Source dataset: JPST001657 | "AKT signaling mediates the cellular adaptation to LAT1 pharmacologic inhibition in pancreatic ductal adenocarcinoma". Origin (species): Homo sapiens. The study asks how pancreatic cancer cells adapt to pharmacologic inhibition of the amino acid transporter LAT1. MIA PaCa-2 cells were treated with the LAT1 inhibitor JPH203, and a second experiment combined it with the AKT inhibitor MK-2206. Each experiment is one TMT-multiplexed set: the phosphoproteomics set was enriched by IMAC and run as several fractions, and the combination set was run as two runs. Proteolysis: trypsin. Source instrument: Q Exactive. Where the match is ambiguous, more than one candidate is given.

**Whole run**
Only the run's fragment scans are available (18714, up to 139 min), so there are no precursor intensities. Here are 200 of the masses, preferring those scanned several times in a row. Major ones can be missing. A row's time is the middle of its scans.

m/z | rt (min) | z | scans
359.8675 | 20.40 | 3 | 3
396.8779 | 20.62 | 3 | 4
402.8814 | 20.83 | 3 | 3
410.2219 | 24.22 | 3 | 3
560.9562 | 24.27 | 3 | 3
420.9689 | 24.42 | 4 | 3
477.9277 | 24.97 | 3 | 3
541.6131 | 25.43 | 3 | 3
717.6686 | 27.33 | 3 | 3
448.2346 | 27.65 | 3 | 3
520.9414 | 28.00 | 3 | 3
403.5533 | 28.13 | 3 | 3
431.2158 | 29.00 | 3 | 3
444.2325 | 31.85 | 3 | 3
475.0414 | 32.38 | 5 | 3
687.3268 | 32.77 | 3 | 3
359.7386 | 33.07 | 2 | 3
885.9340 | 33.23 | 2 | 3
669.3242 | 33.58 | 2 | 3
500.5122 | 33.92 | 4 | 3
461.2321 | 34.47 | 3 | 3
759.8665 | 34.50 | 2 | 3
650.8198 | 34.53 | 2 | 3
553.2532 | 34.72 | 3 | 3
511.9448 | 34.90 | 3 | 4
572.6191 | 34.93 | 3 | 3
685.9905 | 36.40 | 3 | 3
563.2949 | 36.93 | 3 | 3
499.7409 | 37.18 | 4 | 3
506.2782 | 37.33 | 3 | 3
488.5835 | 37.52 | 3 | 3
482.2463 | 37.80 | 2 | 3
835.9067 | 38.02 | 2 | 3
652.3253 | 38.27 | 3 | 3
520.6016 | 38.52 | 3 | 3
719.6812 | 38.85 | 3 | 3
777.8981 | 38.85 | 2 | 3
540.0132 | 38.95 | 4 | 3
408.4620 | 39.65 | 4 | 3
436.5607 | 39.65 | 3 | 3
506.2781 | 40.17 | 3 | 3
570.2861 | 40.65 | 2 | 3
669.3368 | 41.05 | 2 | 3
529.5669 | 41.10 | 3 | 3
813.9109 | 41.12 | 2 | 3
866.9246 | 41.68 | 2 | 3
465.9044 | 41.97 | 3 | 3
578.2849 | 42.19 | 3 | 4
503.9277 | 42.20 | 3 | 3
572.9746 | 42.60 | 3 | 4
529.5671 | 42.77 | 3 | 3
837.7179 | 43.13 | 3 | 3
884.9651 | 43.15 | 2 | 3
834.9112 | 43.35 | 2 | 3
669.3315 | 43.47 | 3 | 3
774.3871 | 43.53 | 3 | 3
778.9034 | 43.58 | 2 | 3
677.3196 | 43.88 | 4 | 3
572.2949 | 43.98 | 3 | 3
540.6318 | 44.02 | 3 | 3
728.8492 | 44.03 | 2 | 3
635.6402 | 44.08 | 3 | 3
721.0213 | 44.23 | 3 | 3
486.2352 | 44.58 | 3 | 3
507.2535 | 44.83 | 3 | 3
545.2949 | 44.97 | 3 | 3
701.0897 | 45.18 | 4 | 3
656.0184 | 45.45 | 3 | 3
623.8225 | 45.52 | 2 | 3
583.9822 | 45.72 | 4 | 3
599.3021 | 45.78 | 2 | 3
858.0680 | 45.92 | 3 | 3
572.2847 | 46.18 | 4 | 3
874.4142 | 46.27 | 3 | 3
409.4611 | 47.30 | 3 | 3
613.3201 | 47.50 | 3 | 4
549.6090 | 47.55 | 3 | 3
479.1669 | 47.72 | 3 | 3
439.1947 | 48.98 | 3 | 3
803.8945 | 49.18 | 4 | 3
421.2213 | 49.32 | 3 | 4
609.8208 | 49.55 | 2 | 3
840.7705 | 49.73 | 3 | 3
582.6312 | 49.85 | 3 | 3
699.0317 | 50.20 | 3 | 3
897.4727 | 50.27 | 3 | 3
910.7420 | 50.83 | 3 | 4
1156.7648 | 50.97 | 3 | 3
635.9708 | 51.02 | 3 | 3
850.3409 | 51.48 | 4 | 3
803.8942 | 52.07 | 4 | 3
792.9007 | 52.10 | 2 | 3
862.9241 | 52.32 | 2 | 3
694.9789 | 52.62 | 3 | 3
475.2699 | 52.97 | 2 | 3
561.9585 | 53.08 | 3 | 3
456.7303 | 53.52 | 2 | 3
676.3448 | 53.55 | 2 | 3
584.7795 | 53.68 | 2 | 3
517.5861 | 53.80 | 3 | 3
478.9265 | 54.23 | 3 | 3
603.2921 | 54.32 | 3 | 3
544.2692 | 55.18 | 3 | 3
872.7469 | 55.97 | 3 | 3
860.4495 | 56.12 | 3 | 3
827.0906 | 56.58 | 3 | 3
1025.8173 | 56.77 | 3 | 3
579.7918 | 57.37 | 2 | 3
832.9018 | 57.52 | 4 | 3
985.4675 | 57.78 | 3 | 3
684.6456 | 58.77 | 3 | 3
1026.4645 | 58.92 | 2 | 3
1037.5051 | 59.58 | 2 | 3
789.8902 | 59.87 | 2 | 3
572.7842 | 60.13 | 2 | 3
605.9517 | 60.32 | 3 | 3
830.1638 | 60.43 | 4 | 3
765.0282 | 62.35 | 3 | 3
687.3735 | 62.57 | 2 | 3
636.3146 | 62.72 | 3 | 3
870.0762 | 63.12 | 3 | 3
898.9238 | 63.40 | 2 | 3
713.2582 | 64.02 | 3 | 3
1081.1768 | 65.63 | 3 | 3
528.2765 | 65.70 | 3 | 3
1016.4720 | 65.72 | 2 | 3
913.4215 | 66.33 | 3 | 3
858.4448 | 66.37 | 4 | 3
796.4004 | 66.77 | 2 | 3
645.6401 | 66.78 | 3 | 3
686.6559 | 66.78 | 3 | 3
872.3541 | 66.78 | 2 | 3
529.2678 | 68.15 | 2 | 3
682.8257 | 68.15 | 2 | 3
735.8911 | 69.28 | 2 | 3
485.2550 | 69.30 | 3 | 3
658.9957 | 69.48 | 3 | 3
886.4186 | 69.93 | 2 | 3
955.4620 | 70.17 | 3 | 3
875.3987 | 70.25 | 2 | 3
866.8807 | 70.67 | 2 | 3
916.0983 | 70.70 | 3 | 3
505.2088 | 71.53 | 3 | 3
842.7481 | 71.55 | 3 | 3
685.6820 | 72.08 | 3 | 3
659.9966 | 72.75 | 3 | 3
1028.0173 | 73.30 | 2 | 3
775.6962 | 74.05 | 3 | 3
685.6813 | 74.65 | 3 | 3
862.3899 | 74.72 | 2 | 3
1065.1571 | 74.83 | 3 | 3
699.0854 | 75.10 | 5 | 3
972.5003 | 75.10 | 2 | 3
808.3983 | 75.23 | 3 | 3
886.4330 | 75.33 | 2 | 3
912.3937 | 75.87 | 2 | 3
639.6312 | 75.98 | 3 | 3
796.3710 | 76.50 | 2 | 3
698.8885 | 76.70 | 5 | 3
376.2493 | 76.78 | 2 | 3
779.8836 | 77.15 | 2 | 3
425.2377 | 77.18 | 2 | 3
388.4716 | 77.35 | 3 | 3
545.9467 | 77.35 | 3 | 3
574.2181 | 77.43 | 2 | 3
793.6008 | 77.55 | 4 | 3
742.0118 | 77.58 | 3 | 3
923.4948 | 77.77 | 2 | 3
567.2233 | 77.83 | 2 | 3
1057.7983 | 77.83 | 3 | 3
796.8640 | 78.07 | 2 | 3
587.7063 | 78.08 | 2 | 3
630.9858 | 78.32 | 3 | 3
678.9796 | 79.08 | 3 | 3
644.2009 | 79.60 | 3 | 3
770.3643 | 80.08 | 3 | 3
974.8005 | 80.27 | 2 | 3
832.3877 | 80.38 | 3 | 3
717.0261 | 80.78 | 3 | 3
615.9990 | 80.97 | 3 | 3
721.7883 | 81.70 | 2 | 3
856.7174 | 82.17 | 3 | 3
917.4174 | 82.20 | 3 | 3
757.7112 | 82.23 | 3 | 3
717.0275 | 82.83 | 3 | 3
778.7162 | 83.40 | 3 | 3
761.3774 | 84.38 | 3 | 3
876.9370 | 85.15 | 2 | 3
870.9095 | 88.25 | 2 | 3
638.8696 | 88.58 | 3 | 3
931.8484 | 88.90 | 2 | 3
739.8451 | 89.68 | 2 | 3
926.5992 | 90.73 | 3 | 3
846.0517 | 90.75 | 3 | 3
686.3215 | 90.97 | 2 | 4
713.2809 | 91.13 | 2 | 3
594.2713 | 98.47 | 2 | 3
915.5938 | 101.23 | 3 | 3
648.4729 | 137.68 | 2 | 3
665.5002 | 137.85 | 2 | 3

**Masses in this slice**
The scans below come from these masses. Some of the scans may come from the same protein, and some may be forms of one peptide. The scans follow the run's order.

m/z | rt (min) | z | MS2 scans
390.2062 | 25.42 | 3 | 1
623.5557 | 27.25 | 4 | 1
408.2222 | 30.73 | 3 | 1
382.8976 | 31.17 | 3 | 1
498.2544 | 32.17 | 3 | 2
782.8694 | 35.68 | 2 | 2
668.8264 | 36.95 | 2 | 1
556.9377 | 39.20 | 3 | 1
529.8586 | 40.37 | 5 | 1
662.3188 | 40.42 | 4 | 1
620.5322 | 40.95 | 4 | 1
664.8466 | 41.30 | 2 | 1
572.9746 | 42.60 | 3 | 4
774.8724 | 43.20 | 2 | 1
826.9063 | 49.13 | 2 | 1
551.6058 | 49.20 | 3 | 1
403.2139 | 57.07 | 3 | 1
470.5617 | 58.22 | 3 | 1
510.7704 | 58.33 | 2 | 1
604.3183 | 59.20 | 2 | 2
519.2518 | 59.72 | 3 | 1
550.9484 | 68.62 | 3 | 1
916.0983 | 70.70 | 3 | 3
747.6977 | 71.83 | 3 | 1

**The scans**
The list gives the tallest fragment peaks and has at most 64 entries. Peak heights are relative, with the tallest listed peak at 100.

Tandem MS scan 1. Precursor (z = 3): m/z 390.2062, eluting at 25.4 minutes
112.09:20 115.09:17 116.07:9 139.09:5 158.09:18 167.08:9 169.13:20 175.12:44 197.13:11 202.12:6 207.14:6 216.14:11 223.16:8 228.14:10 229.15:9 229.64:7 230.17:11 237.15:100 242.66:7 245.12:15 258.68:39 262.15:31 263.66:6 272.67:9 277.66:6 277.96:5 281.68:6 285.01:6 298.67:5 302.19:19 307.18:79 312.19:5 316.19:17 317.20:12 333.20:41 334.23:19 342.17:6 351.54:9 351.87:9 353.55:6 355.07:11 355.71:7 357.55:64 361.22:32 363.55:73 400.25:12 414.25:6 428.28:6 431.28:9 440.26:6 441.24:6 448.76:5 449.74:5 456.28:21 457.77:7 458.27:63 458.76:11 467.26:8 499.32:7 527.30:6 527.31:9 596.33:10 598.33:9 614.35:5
Assignment: [+229.1629]-SRAS[+79.9663]PVSR
Assignment confidence: 99%
Source protein: Serine/arginine repetitive matrix protein 2 (SRRM2, Q9UQ35)
Identified fragments: {"y1": 175.12, "y2": 262.15, "y3": 361.22, "y4": 458.27, "y4++": 229.64, "b1": 317.20, "b2++": 237.15, "b3++": 272.67, "y1-NH3": 158.09, "y2-NH3": 245.12, "y4-H2O": 440.26, "y4-NH3": 441.24, "y5-H3PO4": 527.30, "y6-H3PO4": 598.33, "b2-NH3": 456.28, "b3-NH3": 527.31, "b4-H3PO4++": 307.18, "b5-H3PO4++": 355.71, "b7-H3PO4++": 448.76, "precursor-H3PO4+++": 357.55, "PV-CO internal": 169.13, "PV internal": 197.13, "RA internal": 228.14, "immonium R-NH3": 112.09, "whole tag": 230.17}

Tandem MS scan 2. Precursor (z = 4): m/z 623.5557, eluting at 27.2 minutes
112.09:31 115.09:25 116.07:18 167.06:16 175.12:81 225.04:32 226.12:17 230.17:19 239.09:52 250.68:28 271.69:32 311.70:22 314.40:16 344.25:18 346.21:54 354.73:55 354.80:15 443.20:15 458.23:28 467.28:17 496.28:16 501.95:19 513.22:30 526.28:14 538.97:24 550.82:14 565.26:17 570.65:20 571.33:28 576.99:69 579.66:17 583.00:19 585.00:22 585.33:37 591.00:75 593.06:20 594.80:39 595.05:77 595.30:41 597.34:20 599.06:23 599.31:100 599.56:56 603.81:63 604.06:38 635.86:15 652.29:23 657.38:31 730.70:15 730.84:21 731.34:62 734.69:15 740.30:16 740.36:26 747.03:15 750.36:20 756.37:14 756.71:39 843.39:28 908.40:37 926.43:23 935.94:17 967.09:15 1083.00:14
Assignment: [+229.1629]-RRPS[+79.9663]PQPSPRDQQSSSSER
Assignment confidence: 90%
Source protein: Serine/arginine repetitive matrix protein 2 (SRRM2, Q9UQ35)
Identified fragments: {"y1": 175.12, "y5": 565.26, "y6": 652.29, "y8": 908.40, "y13++": 730.84, "y15++": 843.39, "b2++": 271.69, "y17-H3PO4++": 926.43, "b3-NH3++": 311.70, "b4-H3PO4++": 354.73, "b6-H3PO4++": 467.28, "b8-H2O++": 599.31, "precursor-H3PO4++++": 599.06, "immonium R-NH3": 112.09, "whole tag": 230.17}

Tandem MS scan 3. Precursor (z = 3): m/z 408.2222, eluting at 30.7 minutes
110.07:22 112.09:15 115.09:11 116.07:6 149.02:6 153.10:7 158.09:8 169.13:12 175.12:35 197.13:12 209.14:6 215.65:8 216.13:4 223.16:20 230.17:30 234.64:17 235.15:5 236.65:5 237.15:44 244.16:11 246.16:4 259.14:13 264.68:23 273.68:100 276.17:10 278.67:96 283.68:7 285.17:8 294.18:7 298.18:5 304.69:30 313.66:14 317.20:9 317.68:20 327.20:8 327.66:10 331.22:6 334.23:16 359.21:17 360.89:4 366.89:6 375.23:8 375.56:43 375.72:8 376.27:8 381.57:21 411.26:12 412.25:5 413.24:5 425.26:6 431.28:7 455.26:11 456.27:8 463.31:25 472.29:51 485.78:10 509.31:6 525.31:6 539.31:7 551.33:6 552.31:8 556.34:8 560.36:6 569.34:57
Assignment: [+229.1629]-SRT[+79.9663]PPVTR
Assignment confidence: 99%
Source protein: Serine/arginine repetitive matrix protein 2 (SRRM2, Q9UQ35)
Identified fragments: {"y1": 175.12, "y2": 276.17, "y3": 375.23, "y4": 472.29, "y4++": 236.65, "y5": 569.34, "y5++": 285.17, "b1": 317.20, "b2++": 237.15, "b3++": 327.66, "y1-NH3": 158.09, "y2-NH3": 259.14, "y4-NH3": 455.26, "y5-H2O": 551.33, "y5-NH3": 552.31, "b2-NH3": 456.27, "b3-H3PO4": 556.34, "b3-H3PO4++": 278.67, "b4-H3PO4++": 327.20, "b5-H3PO4++": 375.72, "b6-H3PO4++": 425.26, "precursor-H3PO4+++": 375.56, "PV-CO internal": 169.13, "PV internal": 197.13, "PPV internal": 294.18, "PVT internal": 298.18, "immonium R-NH3": 112.09, "whole tag": 230.17}

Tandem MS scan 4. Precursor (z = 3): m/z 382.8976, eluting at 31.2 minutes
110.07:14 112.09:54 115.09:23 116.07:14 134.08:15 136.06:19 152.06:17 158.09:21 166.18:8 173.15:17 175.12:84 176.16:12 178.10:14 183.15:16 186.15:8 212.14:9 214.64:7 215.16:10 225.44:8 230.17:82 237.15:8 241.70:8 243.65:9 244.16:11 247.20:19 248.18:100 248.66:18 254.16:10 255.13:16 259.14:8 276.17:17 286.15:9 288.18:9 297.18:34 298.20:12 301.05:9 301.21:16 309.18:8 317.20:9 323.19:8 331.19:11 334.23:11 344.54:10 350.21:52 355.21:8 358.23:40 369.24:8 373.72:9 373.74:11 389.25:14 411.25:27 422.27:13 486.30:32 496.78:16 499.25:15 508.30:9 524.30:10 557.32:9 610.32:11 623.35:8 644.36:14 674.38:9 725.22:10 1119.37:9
Assignment: [+229.1629]-SRTSPITR
Assignment confidence: 99%
Source protein: Serine/arginine repetitive matrix protein 2 (SRRM2, Q9UQ35)
Identified fragments: {"y1": 175.12, "y2": 276.17, "y3": 389.25, "y4": 486.30, "y4++": 243.65, "y6": 674.38, "b1": 317.20, "b2++": 237.15, "b4++": 331.19, "y1-NH3": 158.09, "y2-NH3": 259.14, "b3-NH3": 557.32, "b4-NH3": 644.36, "immonium R-NH3": 112.09, "whole tag": 230.17}

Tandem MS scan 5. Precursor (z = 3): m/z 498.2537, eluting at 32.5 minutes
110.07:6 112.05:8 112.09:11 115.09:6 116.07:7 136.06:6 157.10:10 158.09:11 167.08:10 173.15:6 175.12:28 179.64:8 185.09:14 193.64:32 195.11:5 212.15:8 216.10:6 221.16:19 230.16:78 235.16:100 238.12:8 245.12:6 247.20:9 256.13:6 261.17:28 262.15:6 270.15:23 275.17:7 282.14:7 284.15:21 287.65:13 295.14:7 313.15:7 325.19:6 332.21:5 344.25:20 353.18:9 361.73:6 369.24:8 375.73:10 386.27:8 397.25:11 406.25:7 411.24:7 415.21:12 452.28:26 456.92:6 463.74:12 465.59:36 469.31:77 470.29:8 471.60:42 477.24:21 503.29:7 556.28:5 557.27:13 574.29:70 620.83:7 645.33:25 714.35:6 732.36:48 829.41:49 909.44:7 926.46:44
Assignment: [+229.1629]-RT[+79.9663]PPSAPSQSR
Assignment confidence: 99%
Source protein: Serine/arginine repetitive matrix protein 2 (SRRM2, Q9UQ35)
Identified fragments: {"y1": 175.12, "y2": 262.15, "y4": 477.24, "y5": 574.29, "y5++": 287.65, "y6": 645.33, "y7": 732.36, "y8": 829.41, "y8++": 415.21, "y9": 926.46, "y9++": 463.74, "b1": 386.27, "b1++": 193.64, "b2++": 284.15, "y1-NH3": 158.09, "y2-NH3": 245.12, "y5-H2O": 556.28, "y5-NH3": 557.27, "y7-H2O": 714.35, "y9-NH3": 909.44, "b2-H3PO4": 469.31, "b2-H3PO4++": 235.16, "b4-H3PO4++": 332.21, "b5-H3PO4++": 375.73, "b6-H3PO4++": 411.24, "b8-H3PO4++": 503.29, "precursor-H3PO4+++": 465.59, "PS-CO internal": 157.10, "PS-H2O internal": 167.08, "PS internal": 185.09, "PP internal": 195.11, "SQ internal": 216.10, "PSA-H2O internal": 238.12, "PSA internal": 256.13, "PPS internal": 282.14, "PSQ-H2O internal": 295.14, "PSQ internal": 313.15, "PPSA internal": 353.18, "immonium R-NH3": 112.09}

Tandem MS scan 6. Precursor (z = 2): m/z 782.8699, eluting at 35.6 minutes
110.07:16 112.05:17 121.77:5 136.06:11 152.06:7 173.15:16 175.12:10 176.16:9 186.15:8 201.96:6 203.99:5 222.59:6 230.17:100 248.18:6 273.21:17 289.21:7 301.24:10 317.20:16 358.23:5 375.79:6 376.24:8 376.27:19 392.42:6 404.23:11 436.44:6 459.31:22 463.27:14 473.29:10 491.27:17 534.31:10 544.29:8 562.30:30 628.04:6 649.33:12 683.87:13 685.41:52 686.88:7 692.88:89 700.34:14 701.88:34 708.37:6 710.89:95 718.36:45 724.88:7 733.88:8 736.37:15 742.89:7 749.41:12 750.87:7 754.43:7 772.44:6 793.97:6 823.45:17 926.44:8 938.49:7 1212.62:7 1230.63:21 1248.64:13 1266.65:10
Assignment: [+229.1629]-SSSASS[+79.9663]PEM[+15.9949]K[+229.1629]
Assignment confidence: 98%
Source protein: Serine/arginine repetitive matrix protein 2 (SRRM2, Q9UQ35)
Identified fragments: {"y1": 376.27, "y4": 749.41, "b1": 317.20, "b2": 404.23, "b3": 491.27, "b4": 562.30, "b5": 649.33, "y2-CH4SO": 459.31, "y4-CH4SO": 685.41, "b4-H2O": 544.29, "b6-H3PO4": 718.36, "a1": 289.21, "a2": 376.24, "a3": 463.27, "a4": 534.31, "precursor-H3PO4++": 733.88, "precursor-CH4SO++": 750.87, "whole tag": 230.17}

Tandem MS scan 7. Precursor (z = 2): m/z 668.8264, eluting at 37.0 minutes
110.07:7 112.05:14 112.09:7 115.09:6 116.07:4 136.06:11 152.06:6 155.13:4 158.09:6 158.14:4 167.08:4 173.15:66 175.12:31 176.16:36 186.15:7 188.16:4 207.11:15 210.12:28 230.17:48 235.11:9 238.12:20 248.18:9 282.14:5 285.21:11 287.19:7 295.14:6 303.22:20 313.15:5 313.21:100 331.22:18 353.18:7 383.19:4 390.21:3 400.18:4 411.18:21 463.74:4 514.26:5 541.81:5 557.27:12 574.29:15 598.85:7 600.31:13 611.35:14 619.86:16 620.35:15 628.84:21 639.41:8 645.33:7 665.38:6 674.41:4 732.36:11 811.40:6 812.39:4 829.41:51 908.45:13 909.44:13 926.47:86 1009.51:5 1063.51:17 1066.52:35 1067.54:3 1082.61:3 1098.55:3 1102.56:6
Compared with scan 5, this peptide measures about 156.10 Da lighter. The peaks in common include that scan's y1, y5, y6, y7, y8, y9 and y9++.
Assignment: [+229.1629]-T[+79.9663]PPSAPSQSR
Assignment confidence: 99%
Source protein: Serine/arginine repetitive matrix protein 2 (SRRM2, Q9UQ35)
Identified fragments: {"y1": 175.12, "y3": 390.21, "y5": 574.29, "y6": 645.33, "y7": 732.36, "y8": 829.41, "y9": 926.47, "y9++": 463.74, "b1": 411.18, "y1-NH3": 158.09, "y5-NH3": 557.27, "y8-H2O": 811.40, "y8-NH3": 812.39, "y9-H2O": 908.45, "y9-NH3": 909.44, "b5-H3PO4": 665.38, "a1": 383.19, "PPS internal": 282.14, "PSQ-H2O internal": 295.14, "PSQ internal": 313.15, "PPSA internal": 353.18, "PSQS internal": 400.18, "immonium R-NH3": 112.09, "whole tag": 230.17}

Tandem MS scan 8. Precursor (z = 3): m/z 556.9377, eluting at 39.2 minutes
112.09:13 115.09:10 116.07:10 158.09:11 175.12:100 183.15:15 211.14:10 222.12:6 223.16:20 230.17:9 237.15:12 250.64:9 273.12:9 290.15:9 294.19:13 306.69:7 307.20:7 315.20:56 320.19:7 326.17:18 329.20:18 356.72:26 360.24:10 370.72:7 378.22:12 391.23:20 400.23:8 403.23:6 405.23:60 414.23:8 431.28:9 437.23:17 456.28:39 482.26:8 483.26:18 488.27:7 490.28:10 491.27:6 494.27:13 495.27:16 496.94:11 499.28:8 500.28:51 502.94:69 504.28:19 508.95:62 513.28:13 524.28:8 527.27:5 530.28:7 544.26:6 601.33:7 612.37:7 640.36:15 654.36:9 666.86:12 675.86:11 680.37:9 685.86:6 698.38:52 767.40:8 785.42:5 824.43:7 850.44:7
Assignment: [+229.1629]-SRPSM[+15.9949]S[+79.9663]PTPLDR
Assignment confidence: 80%
Competing matches: [+229.1629]-SRPS[+79.9663]M[+15.9949]SPTPLDR (20%)
Localization is not certain.
Source protein: Serine/arginine repetitive matrix protein 2 (SRRM2, Q9UQ35)
Identified fragments (best match): {"y1": 175.12, "y2": 290.15, "y3": 403.23, "y4": 500.28, "y4++": 250.64, "y5": 601.33, "y6": 698.38, "b2++": 237.15, "b4++": 329.20, "y1-NH3": 158.09, "y2-NH3": 273.12, "y4-NH3": 483.26, "y6-H2O": 680.37, "y7-H3PO4": 767.40, "b2-NH3": 456.28, "b4-NH3": 640.36, "b4-H2O++": 320.19, "b6-H3PO4++": 437.23, "precursor-H3PO4+++": 524.28, "PLD internal": 326.17, "immonium R-NH3": 112.09, "whole tag": 230.17}

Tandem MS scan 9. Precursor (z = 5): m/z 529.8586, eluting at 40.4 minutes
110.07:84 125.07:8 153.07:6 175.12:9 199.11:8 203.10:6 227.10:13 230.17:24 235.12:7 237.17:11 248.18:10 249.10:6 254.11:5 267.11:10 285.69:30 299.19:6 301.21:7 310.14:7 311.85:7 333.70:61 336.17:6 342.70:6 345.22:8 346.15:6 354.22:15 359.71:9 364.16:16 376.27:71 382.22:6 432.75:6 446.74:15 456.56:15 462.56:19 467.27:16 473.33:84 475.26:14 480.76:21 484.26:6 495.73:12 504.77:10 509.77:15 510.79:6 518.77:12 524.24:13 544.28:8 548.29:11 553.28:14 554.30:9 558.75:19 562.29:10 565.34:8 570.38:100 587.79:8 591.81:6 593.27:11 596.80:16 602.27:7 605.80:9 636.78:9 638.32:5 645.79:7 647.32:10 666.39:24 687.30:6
Assignment: [+229.1629]-GRGPS[+79.9663]PEGSSSTESSPEHPPK[+229.1629]
Assignment confidence: 99%
Source protein: Serine/arginine repetitive matrix protein 2 (SRRM2, Q9UQ35)
Identified fragments: {"y1": 376.27, "y2": 473.33, "y2++": 237.17, "y3": 570.38, "y3++": 285.69, "y4++": 354.22, "y6++": 467.27, "y6+++": 311.85, "y7++": 510.79, "y8++": 554.30, "b4++": 299.19, "b7++": 495.73, "b8++": 524.24, "b5-H3PO4": 666.39, "b5-H3PO4++": 333.70, "b6-H3PO4++": 382.22, "b7-H3PO4++": 446.74, "b8-H3PO4++": 475.26, "b9-H3PO4++": 518.77, "b9-H2O++": 558.75, "b10-H3PO4++": 562.29, "b10-H2O++": 602.27, "b11-H3PO4++": 605.80, "b11-H2O++": 645.79, "PE-CO internal": 199.11, "PE internal": 227.10, "HP internal": 235.12, "EH-H2O internal": 249.10, "EH internal": 267.11, "PEH-H2O internal": 346.15, "PEH internal": 364.16, "immonium H": 110.07, "whole tag": 230.17}

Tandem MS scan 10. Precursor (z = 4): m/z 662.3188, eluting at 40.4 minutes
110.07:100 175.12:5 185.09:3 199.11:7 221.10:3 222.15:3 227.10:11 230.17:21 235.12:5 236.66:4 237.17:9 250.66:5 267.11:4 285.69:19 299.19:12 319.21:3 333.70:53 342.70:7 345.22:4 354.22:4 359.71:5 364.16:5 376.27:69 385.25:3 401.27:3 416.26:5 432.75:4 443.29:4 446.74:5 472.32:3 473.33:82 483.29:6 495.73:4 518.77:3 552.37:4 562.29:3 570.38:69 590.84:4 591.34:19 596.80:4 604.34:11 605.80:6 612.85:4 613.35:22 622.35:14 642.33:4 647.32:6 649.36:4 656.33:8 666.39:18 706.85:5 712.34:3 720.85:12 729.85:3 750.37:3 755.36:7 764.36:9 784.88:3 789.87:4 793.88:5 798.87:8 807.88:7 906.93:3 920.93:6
Assignment: [+229.1629]-GRGPS[+79.9663]PEGSSSTESSPEHPPK[+229.1629] at M+1
Assignment confidence: 98%
Source protein: Serine/arginine repetitive matrix protein 2 (SRRM2, Q9UQ35)
Identified fragments: {"y1": 376.27, "y2": 473.33, "y2++": 237.17, "y3": 570.38, "y3++": 285.69, "y4++": 354.22, "b2": 443.29, "b2++": 222.15, "b3++": 250.66, "b4++": 299.19, "b5": 764.36, "b7++": 495.73, "y3-H2O": 552.37, "b3-NH3": 483.29, "b5-H3PO4": 666.39, "b5-H3PO4++": 333.70, "b7-H3PO4++": 446.74, "b9-H3PO4++": 518.77, "b10-H3PO4++": 562.29, "b11-H3PO4++": 605.80, "b12-H3PO4++": 656.33, "b13-H3PO4++": 720.85, "b15-H3PO4++": 807.88, "b17-H3PO4++": 920.93, "SP internal": 185.09, "PE-CO internal": 199.11, "PE internal": 227.10, "HP internal": 235.12, "EH internal": 267.11, "PEH internal": 364.16, "immonium H": 110.07, "whole tag": 230.17}

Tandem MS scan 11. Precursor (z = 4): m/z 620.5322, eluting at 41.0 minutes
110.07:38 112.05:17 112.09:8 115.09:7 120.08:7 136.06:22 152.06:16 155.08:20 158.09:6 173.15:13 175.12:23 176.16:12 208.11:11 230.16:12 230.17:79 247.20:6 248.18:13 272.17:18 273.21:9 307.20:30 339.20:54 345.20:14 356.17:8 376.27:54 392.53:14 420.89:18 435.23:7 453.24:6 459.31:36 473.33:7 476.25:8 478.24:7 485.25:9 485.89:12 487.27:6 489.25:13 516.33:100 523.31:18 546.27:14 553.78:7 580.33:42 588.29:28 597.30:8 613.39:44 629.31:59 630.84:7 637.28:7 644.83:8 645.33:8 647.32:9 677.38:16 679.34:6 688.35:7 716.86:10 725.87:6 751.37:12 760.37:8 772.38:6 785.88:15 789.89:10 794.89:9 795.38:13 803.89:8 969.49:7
Assignment: [+229.1629]-DGSGTPS[+79.9663]RHSLSGSS[+79.9663]PGM[+15.9949]K[+229.1629]
Assignment confidence: 35%
Competing matches: [+229.1629]-DGSGT[+79.9663]PSRHSLSGSS[+79.9663]PGM[+15.9949]K[+229.1629] (25%); [+229.1629]-DGSGTPS[+79.9663]RHSLSGS[+79.9663]SPGM[+15.9949]K[+229.1629] (10%); [+229.1629]-DGSGTPS[+79.9663]RHS[+79.9663]LSGSSPGM[+15.9949]K[+229.1629] (5%); anything else (25%)
Localization is not certain.
Source protein: Serine/arginine repetitive matrix protein 2 (SRRM2, Q9UQ35), if the peptide is right
Identified fragments (best match): {"y1": 376.27, "y2": 523.31, "y3": 580.33, "y4": 677.38, "y4++": 339.20, "b1": 345.20, "b3": 489.25, "b4": 546.27, "b5": 647.32, "y2-CH4SO": 459.31, "y3-CH4SO": 516.33, "y4-CH4SO": 613.39, "y4-CH4SO++": 307.20, "b5-H2O": 629.31, "b8-H3PO4": 969.49, "b8-H3PO4++": 485.25, "b9-H3PO4++": 553.78, "b10-H3PO4++": 597.30, "b10-H2O++": 637.28, "b13-H3PO4++": 725.87, "immonium H": 110.07, "immonium R-NH3": 112.09, "whole tag": 230.17}

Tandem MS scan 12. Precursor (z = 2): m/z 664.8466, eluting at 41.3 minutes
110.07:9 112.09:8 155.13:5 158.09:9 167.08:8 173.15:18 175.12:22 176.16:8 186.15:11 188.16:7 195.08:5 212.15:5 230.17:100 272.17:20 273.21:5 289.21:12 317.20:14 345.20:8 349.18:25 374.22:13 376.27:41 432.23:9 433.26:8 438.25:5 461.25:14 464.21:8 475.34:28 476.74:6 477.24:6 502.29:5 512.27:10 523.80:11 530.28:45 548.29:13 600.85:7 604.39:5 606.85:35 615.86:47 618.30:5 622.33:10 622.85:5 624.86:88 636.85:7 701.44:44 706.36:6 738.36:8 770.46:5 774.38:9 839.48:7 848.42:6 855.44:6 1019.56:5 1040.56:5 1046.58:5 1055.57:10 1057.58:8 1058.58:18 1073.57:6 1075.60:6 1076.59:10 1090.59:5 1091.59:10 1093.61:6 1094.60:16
Assignment: [+229.1629]-SGSS[+79.9663]PEVK[+229.1629]
Assignment confidence: 99%
Source protein: Serine/arginine repetitive matrix protein 2 (SRRM2, Q9UQ35)
Identified fragments: {"y1": 376.27, "y2": 475.34, "y3": 604.39, "y4": 701.44, "b1": 317.20, "b2": 374.22, "b3": 461.25, "y5-H3PO4": 770.46, "b4-H3PO4": 530.28, "b7-H3PO4": 855.44, "a1": 289.21, "a3": 433.26, "precursor-H3PO4++": 615.86, "whole tag": 230.17}

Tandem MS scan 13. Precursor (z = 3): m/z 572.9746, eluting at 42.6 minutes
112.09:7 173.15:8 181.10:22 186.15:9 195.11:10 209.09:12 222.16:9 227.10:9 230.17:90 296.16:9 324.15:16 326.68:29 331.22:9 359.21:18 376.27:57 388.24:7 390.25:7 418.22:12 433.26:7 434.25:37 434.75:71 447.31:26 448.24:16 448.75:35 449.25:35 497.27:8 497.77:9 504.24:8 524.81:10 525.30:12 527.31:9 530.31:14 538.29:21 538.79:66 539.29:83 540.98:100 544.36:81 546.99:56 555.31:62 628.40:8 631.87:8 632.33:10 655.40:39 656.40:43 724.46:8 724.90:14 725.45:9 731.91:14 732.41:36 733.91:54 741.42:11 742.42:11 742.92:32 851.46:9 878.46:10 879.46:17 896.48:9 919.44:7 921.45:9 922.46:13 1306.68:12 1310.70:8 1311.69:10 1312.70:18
Assignment: [+229.1629]-EGRPPEPT[+79.9663]PAK[+229.1629]
Assignment confidence: 99%
Source protein: Serine/arginine repetitive matrix protein 2 (SRRM2, Q9UQ35)
Identified fragments: {"y1": 376.27, "y2": 447.31, "y3": 544.36, "b1": 359.21, "b6++": 448.24, "y5-H3PO4": 724.46, "b3-NH3": 555.31, "b4-NH3++": 326.68, "b6-NH3": 878.46, "b8-H3PO4++": 538.29, "a1": 331.22, "a2": 388.24, "PPE internal": 324.15, "immonium R-NH3": 112.09, "whole tag": 230.17}

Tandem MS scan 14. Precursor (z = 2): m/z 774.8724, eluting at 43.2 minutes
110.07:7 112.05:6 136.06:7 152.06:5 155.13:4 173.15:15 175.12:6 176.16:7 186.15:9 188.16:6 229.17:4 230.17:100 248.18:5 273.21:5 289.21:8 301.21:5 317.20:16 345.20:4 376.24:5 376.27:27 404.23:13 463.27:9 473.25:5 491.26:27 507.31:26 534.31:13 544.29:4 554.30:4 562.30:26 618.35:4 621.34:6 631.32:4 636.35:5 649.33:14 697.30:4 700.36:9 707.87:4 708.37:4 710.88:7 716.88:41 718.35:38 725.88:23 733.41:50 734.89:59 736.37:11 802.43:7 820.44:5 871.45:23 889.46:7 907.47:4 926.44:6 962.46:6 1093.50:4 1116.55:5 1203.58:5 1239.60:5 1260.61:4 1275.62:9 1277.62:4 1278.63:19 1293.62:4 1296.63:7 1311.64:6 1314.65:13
Against scan 6, the neutral mass is about 16.00 Da lighter. The peaks in common include scan 6's b1, b2, b3, b4, b5 and y1. Shifted by that mass: scan 6's y4 to 733.41.
Assignment: [+229.1629]-SSSASS[+79.9663]PEMK[+229.1629]
Assignment confidence: 95%
Competing matches: [+229.1629]-SSSAS[+79.9663]SPEMK[+229.1629] (5%)
Localization is not certain.
Source protein: Serine/arginine repetitive matrix protein 2 (SRRM2, Q9UQ35)
Identified fragments (best match): {"y1": 376.27, "y2": 507.31, "y3": 636.35, "y4": 733.41, "b1": 317.20, "b2": 404.23, "b3": 491.26, "b4": 562.30, "b5": 649.33, "y3-H2O": 618.35, "y5-H3PO4": 802.43, "y6-H3PO4": 889.46, "b3-H2O": 473.25, "b4-H2O": 544.29, "b5-H2O": 631.32, "b6-H3PO4": 718.35, "a1": 289.21, "a2": 376.24, "a3": 463.27, "a4": 534.31, "a5": 621.34, "precursor-H3PO4++": 725.88, "whole tag": 230.17}

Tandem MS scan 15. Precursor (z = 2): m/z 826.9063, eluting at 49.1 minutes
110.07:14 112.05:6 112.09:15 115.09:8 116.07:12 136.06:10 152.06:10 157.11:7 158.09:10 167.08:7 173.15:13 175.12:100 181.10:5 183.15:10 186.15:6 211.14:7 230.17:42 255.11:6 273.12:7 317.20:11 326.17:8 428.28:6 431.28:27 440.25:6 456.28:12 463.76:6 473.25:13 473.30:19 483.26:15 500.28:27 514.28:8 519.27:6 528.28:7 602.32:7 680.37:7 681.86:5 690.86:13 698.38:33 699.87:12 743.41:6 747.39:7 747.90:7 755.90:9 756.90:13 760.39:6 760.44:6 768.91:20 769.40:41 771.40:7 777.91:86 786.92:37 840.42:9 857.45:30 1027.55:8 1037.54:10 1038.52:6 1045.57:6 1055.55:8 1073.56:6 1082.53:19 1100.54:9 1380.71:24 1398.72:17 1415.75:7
Assignment: [+229.1629]-SRPSMS[+79.9663]PTPLDR
Assignment confidence: 85%
Competing matches: anything else (15%)
Source protein: Serine/arginine repetitive matrix protein 2 (SRRM2, Q9UQ35)
Identified fragments: {"y1": 175.12, "y4": 500.28, "y6": 698.38, "b1": 317.20, "b2": 473.30, "y1-H2O": 157.11, "y1-NH3": 158.09, "y2-NH3": 273.12, "y4-NH3": 483.26, "y6-H2O": 680.37, "y10-H3PO4": 1082.53, "b2-NH3": 456.28, "b5-NH3": 771.40, "b6-H3PO4": 857.45, "b8-H3PO4": 1055.55, "b8-H3PO4++": 528.28, "b11-H3PO4": 1380.71, "b11-H3PO4++": 690.86, "precursor-H3PO4++": 777.91, "PL-CO internal": 183.15, "PL internal": 211.14, "PLD internal": 326.17, "immonium R-NH3": 112.09, "whole tag": 230.17}

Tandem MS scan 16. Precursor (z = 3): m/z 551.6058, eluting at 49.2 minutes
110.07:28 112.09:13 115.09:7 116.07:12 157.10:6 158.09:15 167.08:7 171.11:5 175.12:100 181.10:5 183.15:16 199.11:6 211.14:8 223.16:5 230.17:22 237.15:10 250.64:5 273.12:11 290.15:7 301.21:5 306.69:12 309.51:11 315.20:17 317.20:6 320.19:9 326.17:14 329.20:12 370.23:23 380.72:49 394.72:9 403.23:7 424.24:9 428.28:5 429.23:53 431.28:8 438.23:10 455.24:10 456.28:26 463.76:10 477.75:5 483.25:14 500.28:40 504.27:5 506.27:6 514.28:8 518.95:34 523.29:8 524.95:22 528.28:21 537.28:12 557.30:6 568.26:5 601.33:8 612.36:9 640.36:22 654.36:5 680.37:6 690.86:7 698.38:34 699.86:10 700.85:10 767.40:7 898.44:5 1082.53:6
Same neutral mass as scan 15, in a different charge state and at about the same time. Shared peaks include scan 15's b1, y1, y4 and y6.
Assignment: [+229.1629]-SRPSMS[+79.9663]PTPLDR
Assignment confidence: 99%
Source protein: Serine/arginine repetitive matrix protein 2 (SRRM2, Q9UQ35)
Identified fragments: {"y1": 175.12, "y2": 290.15, "y3": 403.23, "y4": 500.28, "y4++": 250.64, "y5": 601.33, "y6": 698.38, "b1": 317.20, "b2++": 237.15, "b4++": 329.20, "b5++": 394.72, "y1-NH3": 158.09, "y2-NH3": 273.12, "y4-NH3": 483.25, "y6-H2O": 680.37, "y7-H3PO4": 767.40, "y8-H3PO4": 898.44, "y10-H3PO4": 1082.53, "b2-NH3": 456.28, "b4-NH3": 640.36, "b4-H2O++": 320.19, "b6-H3PO4++": 429.23, "b7-H3PO4++": 477.75, "b8-H3PO4++": 528.28, "b8-H2O++": 568.26, "b11-H3PO4++": 690.86, "precursor-H3PO4+++": 518.95, "PT-CO internal": 171.11, "PT-H2O internal": 181.10, "PL-CO internal": 183.15, "PT internal": 199.11, "PL internal": 211.14, "PLD internal": 326.17, "immonium R-NH3": 112.09, "whole tag": 230.17}

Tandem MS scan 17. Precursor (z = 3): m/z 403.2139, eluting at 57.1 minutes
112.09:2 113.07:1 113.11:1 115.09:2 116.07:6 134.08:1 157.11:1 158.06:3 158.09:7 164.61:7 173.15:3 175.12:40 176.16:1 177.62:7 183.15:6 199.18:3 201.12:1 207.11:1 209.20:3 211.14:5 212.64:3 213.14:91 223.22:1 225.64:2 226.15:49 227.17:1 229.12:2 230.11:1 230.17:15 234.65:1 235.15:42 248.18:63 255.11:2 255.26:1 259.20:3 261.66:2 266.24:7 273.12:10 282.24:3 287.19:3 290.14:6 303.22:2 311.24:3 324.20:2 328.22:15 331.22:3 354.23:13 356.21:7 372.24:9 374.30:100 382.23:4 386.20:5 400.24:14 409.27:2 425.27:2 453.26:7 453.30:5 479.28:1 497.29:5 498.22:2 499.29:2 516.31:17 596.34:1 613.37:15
Assignment: [+229.1629]-TS[+79.9663]PPLLDR
Assignment confidence: 98%
Source protein: Serine/arginine repetitive matrix protein 2 (SRRM2, Q9UQ35)
Identified fragments: {"y1": 175.12, "y2": 290.14, "y4": 516.31, "y5": 613.37, "b1": 331.22, "b2": 498.22, "y1-H2O": 157.11, "y1-NH3": 158.09, "y2-NH3": 273.12, "y3-NH3": 386.20, "y4-NH3": 499.29, "y5-NH3": 596.34, "b2-H3PO4": 400.24, "b3-H3PO4": 497.29, "a1": 303.22, "immonium R-NH3": 112.09, "whole tag": 230.17}

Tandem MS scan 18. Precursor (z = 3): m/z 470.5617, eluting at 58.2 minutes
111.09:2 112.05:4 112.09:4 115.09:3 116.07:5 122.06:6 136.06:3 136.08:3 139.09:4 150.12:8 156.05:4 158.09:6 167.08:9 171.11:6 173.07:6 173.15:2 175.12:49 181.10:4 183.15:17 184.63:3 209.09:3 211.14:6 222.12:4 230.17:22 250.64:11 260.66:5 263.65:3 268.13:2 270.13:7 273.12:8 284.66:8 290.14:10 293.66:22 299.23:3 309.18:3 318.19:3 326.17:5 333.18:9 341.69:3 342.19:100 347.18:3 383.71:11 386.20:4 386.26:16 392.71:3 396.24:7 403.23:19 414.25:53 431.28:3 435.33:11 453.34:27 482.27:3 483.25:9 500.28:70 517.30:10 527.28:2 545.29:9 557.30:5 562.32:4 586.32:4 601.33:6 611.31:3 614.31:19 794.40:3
Compared with scan 16, this peptide measures about 243.13 Da lighter. Shared peaks include that scan's y1, y2, y3, y4, y4++ and y5.
Assignment: [+229.1629]-PSMS[+79.9663]PTPLDR
Assignment confidence: 98%
Source protein: Serine/arginine repetitive matrix protein 2 (SRRM2, Q9UQ35)
Identified fragments: {"y1": 175.12, "y2": 290.14, "y3": 403.23, "y4": 500.28, "y4++": 250.64, "y5": 601.33, "b2": 414.25, "b3": 545.29, "y1-NH3": 158.09, "y2-NH3": 273.12, "y3-NH3": 386.20, "y4-H2O": 482.27, "y4-NH3": 483.25, "b2-H2O": 396.24, "b3-H2O": 527.28, "b4-H3PO4": 614.31, "a1": 299.23, "a2": 386.26, "a3": 517.30, "PL-CO internal": 183.15, "PL internal": 211.14, "PLD internal": 326.17, "immonium R-NH3": 112.09, "whole tag": 230.17}

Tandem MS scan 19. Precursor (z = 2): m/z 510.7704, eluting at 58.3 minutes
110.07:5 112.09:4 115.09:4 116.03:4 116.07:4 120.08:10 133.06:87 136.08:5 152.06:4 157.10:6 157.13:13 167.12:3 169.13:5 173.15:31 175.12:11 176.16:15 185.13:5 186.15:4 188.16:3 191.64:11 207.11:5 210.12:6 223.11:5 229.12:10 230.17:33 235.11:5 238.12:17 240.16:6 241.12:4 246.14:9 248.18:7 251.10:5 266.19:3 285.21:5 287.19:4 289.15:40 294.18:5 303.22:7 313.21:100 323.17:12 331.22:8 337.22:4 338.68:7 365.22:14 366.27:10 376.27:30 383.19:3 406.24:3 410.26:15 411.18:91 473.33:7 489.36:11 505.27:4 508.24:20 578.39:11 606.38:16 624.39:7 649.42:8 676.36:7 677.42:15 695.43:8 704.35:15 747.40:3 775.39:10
Assignment: [+229.1629]-T[+79.9663]PPVALN
Assignment confidence: 99%
Source protein: Serine/arginine repetitive matrix protein 2 (SRRM2, Q9UQ35)
Identified fragments: {"y1": 133.06, "y2": 246.14, "b1": 411.18, "b2": 508.24, "b4": 704.35, "b5": 775.39, "y1-NH3": 116.03, "y2-NH3": 229.12, "b2-H3PO4": 410.26, "b4-H3PO4": 606.38, "b5-H3PO4": 677.42, "a1": 383.19, "a4": 676.36, "a5": 747.40, "PPV internal": 294.18, "PPVA internal": 365.22, "whole tag": 230.17}

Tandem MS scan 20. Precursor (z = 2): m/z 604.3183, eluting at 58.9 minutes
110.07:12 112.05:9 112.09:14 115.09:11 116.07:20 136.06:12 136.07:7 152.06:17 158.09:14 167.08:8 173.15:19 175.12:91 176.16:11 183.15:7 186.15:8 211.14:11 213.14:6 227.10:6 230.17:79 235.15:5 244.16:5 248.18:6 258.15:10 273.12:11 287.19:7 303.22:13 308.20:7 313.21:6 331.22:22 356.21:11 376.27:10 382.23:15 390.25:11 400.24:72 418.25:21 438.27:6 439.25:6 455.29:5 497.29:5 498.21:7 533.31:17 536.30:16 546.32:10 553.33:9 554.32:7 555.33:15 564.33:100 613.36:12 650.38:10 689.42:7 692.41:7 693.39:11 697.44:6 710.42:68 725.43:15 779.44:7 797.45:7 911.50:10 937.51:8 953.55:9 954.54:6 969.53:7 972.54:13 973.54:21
The same neutral mass as scan 17, at another charge, but 2 min later. Shared peaks include that scan's b1, b2, y1 and y5.
Assignment: [+229.1629]-TS[+79.9663]PPLLDR
Assignment confidence: 98%
Source protein: Serine/arginine repetitive matrix protein 2 (SRRM2, Q9UQ35)
Identified fragments: {"y1": 175.12, "y5": 613.36, "y6": 710.42, "b1": 331.22, "b2": 498.21, "y1-NH3": 158.09, "y2-NH3": 273.12, "y6-H2O": 692.41, "y6-NH3": 693.39, "y7-H3PO4": 779.44, "b2-H3PO4": 400.24, "b3-H3PO4": 497.29, "a1": 303.22, "precursor-H3PO4++": 555.33, "PPL internal": 308.20, "PLLD internal": 439.25, "PPLLD internal": 536.30, "immonium R-NH3": 112.09, "whole tag": 230.17}

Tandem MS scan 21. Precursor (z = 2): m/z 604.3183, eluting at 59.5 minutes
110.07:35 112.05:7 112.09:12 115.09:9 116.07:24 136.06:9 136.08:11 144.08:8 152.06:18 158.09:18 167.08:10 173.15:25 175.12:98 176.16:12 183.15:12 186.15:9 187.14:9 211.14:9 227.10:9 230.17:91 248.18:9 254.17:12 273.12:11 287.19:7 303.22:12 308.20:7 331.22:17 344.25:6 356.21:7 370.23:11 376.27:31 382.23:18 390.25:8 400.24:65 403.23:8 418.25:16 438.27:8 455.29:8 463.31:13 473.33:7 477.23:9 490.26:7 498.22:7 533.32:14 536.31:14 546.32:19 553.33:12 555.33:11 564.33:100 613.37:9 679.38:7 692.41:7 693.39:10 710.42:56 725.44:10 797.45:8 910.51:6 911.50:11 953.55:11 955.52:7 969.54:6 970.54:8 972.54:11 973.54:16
Same precursor as scan 20. The peaks in common include that scan's b1, b2, y1, y5 and y6.
Assignment: [+229.1629]-TS[+79.9663]PPLLDR
Assignment confidence: 95%
Source protein: Serine/arginine repetitive matrix protein 2 (SRRM2, Q9UQ35)
Identified fragments: {"y1": 175.12, "y3": 403.23, "y5": 613.37, "y6": 710.42, "b1": 331.22, "b2": 498.22, "y1-NH3": 158.09, "y2-NH3": 273.12, "y6-H2O": 692.41, "y6-NH3": 693.39, "b2-H3PO4": 400.24, "a1": 303.22, "precursor-H3PO4++": 555.33, "PPL internal": 308.20, "PPLLD internal": 536.31, "immonium R-NH3": 112.09, "whole tag": 230.17}

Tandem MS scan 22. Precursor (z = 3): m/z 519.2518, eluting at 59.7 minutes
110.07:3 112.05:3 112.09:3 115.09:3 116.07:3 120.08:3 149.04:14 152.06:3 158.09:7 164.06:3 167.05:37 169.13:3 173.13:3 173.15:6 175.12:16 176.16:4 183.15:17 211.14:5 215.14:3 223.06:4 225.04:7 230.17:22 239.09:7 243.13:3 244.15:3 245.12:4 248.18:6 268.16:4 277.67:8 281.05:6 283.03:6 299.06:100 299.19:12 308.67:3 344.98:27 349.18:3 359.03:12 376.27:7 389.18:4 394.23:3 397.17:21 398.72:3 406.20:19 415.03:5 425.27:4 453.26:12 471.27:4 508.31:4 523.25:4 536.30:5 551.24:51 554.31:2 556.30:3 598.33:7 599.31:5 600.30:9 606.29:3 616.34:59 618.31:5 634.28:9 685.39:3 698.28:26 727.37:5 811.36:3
Assignment: [+229.1629]-S[+79.9663]PGM[+15.9949]LEPLGSSR
Assignment confidence: 99%
Source protein: Serine/arginine repetitive matrix protein 2 (SRRM2, Q9UQ35)
Identified fragments: {"y1": 175.12, "y3": 349.18, "y4": 406.20, "y6": 616.34, "y6++": 308.67, "b1": 397.17, "b3": 551.24, "b4": 698.28, "b5": 811.36, "y1-NH3": 158.09, "y2-NH3": 245.12, "y4-NH3": 389.18, "y6-H2O": 598.33, "y6-NH3": 599.31, "y7-H2O": 727.37, "b3-H3PO4": 453.26, "b4-H3PO4": 600.30, "b4-CH4SO": 634.28, "a3": 523.25, "PLG internal": 268.16, "immonium R-NH3": 112.09, "whole tag": 230.17}

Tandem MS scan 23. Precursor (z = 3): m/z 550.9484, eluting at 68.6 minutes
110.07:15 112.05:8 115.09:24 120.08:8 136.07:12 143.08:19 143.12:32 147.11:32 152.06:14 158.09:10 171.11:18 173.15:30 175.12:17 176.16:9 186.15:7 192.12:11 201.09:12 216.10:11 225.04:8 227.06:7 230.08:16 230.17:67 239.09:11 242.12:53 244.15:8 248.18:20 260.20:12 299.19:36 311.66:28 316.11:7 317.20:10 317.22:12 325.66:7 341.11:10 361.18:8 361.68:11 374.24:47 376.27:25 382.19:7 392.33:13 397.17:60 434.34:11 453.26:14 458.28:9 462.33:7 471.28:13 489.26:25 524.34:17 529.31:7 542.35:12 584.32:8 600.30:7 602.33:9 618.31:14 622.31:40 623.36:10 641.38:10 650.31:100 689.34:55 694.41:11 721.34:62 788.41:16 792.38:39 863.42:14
Assignment: [+229.1629]-T[+79.9663]PAAAAAMNLASPR
Assignment confidence: 90%
Source protein: Serine/arginine repetitive matrix protein 2 (SRRM2, Q9UQ35)
Identified fragments: {"y1": 175.12, "b4": 650.31, "b5": 721.34, "b6": 792.38, "b7": 863.42, "y1-NH3": 158.09, "b5-H3PO4": 623.36, "b6-H3PO4": 694.41, "a4": 622.31, "whole tag": 230.17}

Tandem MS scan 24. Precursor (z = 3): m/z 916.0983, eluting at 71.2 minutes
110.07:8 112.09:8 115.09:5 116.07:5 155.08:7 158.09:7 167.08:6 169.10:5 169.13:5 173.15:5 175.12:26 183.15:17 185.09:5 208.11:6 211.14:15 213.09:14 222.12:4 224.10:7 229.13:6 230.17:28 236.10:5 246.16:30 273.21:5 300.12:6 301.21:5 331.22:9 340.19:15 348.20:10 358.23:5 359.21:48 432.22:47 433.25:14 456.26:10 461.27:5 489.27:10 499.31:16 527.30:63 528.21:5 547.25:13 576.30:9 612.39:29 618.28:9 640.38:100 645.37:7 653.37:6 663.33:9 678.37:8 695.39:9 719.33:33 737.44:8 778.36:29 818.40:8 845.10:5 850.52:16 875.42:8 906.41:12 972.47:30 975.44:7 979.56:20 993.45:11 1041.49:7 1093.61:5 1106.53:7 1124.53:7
Assignment: [+229.1629]-AGMSSNQSISS[+79.9663]PVLDAVPRT[+79.9663]PSR
Assignment confidence: 30%
Competing matches: [+229.1629]-AGMSSNQSISS[+79.9663]PVLDAVPRTPS[+79.9663]R (30%); [+229.1629]-AGMSSNQSIS[+79.9663]SPVLDAVPRT[+79.9663]PSR (10%); [+229.1629]-AGMSSNQSIS[+79.9663]SPVLDAVPRTPS[+79.9663]R (10%); anything else (20%)
Localization is not certain.
Source protein: Serine/arginine repetitive matrix protein 2 (SRRM2, Q9UQ35), if the peptide is right
Identified fragments (best match): {"y1": 175.12, "b1": 301.21, "b2": 358.23, "b3": 489.27, "b4": 576.30, "b5": 663.33, "y1-NH3": 158.09, "y6-H3PO4": 695.39, "y6-H3PO4++": 348.20, "y7-NH3": 875.42, "y8-H3PO4++": 433.25, "y10-H3PO4": 1093.61, "y12-H3PO4++": 645.37, "b8-NH3": 975.44, "a1": 273.21, "a3": 461.27, "immonium R-NH3": 112.09, "whole tag": 230.17}

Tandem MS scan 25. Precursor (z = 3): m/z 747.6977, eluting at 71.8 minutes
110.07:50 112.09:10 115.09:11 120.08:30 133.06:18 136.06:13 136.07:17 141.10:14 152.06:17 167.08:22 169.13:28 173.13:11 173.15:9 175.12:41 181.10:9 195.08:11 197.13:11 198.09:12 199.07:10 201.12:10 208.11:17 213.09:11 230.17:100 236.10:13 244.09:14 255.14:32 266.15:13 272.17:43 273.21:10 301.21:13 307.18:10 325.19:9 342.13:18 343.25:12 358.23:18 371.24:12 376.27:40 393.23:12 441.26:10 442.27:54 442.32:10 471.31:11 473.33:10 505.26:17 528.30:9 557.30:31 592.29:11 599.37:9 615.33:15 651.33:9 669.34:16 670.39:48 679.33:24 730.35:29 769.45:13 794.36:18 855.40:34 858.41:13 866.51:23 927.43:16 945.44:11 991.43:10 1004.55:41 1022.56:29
Assignment: [+229.1629]-AGM[+15.9949]SSNQSISS[+79.9663]PVLDAVPR
Assignment confidence: 85%
Competing matches: [+229.1629]-AGM[+15.9949]SSNQSIS[+79.9663]SPVLDAVPR (15%)
Localization is not certain.
Source protein: Serine/arginine repetitive matrix protein 2 (SRRM2, Q9UQ35)
Identified fragments (best match): {"y1": 175.12, "y2": 272.17, "y3": 371.24, "y4": 442.27, "y5": 557.30, "y6": 670.39, "y7": 769.45, "y8": 866.51, "b1": 301.21, "b2": 358.23, "b3": 505.26, "b4": 592.29, "b5": 679.33, "y2-NH3": 255.14, "y10-H3PO4": 1022.56, "b3-CH4SO": 441.26, "b4-CH4SO": 528.30, "b5-CH4SO": 615.33, "b8-NH3": 991.43, "a1": 273.21, "a5": 651.33, "immonium R-NH3": 112.09, "whole tag": 230.17}

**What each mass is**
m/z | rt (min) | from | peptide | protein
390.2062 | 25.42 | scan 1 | [+229.1629]-SRAS[+79.9663]PVSR | SRRM2
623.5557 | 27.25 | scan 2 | [+229.1629]-RRPS[+79.9663]PQPSPRDQQSSSSER | SRRM2
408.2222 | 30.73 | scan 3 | [+229.1629]-SRT[+79.9663]PPVTR | SRRM2
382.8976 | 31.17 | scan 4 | [+229.1629]-SRTSPITR | SRRM2
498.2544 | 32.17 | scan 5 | [+229.1629]-RT[+79.9663]PPSAPSQSR | SRRM2
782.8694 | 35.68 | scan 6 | [+229.1629]-SSSASS[+79.9663]PEM[+15.9949]K[+229.1629] | SRRM2
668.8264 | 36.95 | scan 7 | [+229.1629]-T[+79.9663]PPSAPSQSR | SRRM2
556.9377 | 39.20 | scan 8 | [+229.1629]-SRPSM[+15.9949]S[+79.9663]PTPLDR (site uncertain) | SRRM2
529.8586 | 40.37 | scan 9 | [+229.1629]-GRGPS[+79.9663]PEGSSSTESSPEHPPK[+229.1629] | SRRM2
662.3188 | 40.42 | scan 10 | [+229.1629]-GRGPS[+79.9663]PEGSSSTESSPEHPPK[+229.1629] at M+1 | SRRM2
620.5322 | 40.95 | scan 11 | [+229.1629]-DGSGTPS[+79.9663]RHSLSGSS[+79.9663]PGM[+15.9949]K[+229.1629] (only a guess) | SRRM2, if the peptide is right
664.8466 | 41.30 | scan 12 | [+229.1629]-SGSS[+79.9663]PEVK[+229.1629] | SRRM2
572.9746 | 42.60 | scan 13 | [+229.1629]-EGRPPEPT[+79.9663]PAK[+229.1629] | SRRM2
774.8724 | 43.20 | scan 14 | [+229.1629]-SSSASS[+79.9663]PEMK[+229.1629] (site uncertain) | SRRM2
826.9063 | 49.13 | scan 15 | [+229.1629]-SRPSMS[+79.9663]PTPLDR | SRRM2
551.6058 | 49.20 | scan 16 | [+229.1629]-SRPSMS[+79.9663]PTPLDR | SRRM2
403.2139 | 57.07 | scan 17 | [+229.1629]-TS[+79.9663]PPLLDR | SRRM2
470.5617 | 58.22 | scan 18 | [+229.1629]-PSMS[+79.9663]PTPLDR | SRRM2
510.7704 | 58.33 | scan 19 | [+229.1629]-T[+79.9663]PPVALN | SRRM2
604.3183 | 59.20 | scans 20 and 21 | [+229.1629]-TS[+79.9663]PPLLDR | SRRM2
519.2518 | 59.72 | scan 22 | [+229.1629]-S[+79.9663]PGM[+15.9949]LEPLGSSR | SRRM2
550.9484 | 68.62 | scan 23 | [+229.1629]-T[+79.9663]PAAAAAMNLASPR | SRRM2
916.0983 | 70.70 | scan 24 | [+229.1629]-AGMSSNQSISS[+79.9663]PVLDAVPRT[+79.9663]PSR (only a guess) | SRRM2, if the peptide is right
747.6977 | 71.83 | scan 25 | [+229.1629]-AGM[+15.9949]SSNQSISS[+79.9663]PVLDAVPR (site uncertain) | SRRM2

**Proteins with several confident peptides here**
- Scans 1, 2, 3, 4, 5, 6, 7, 8, 9, 10, 12, 13, 14, 15, 16, 17, 18, 19, 20, 21, 22, 23 and 25: 17 peptides of Serine/arginine repetitive matrix protein 2 (SRRM2, Q9UQ35). These scans cover residues 1394-1412, 1419-1428, 1598-1605, 1644-1664, 1913-1920, 1925-1932, 1972-1979, 2104-2110, 2118-2129, 2132-2143, 2261-2274, 2397-2404, 2408-2418, 2592-2602 and 2699-2717 of its 2752 residues. Scans 11 and 24 may belong here too.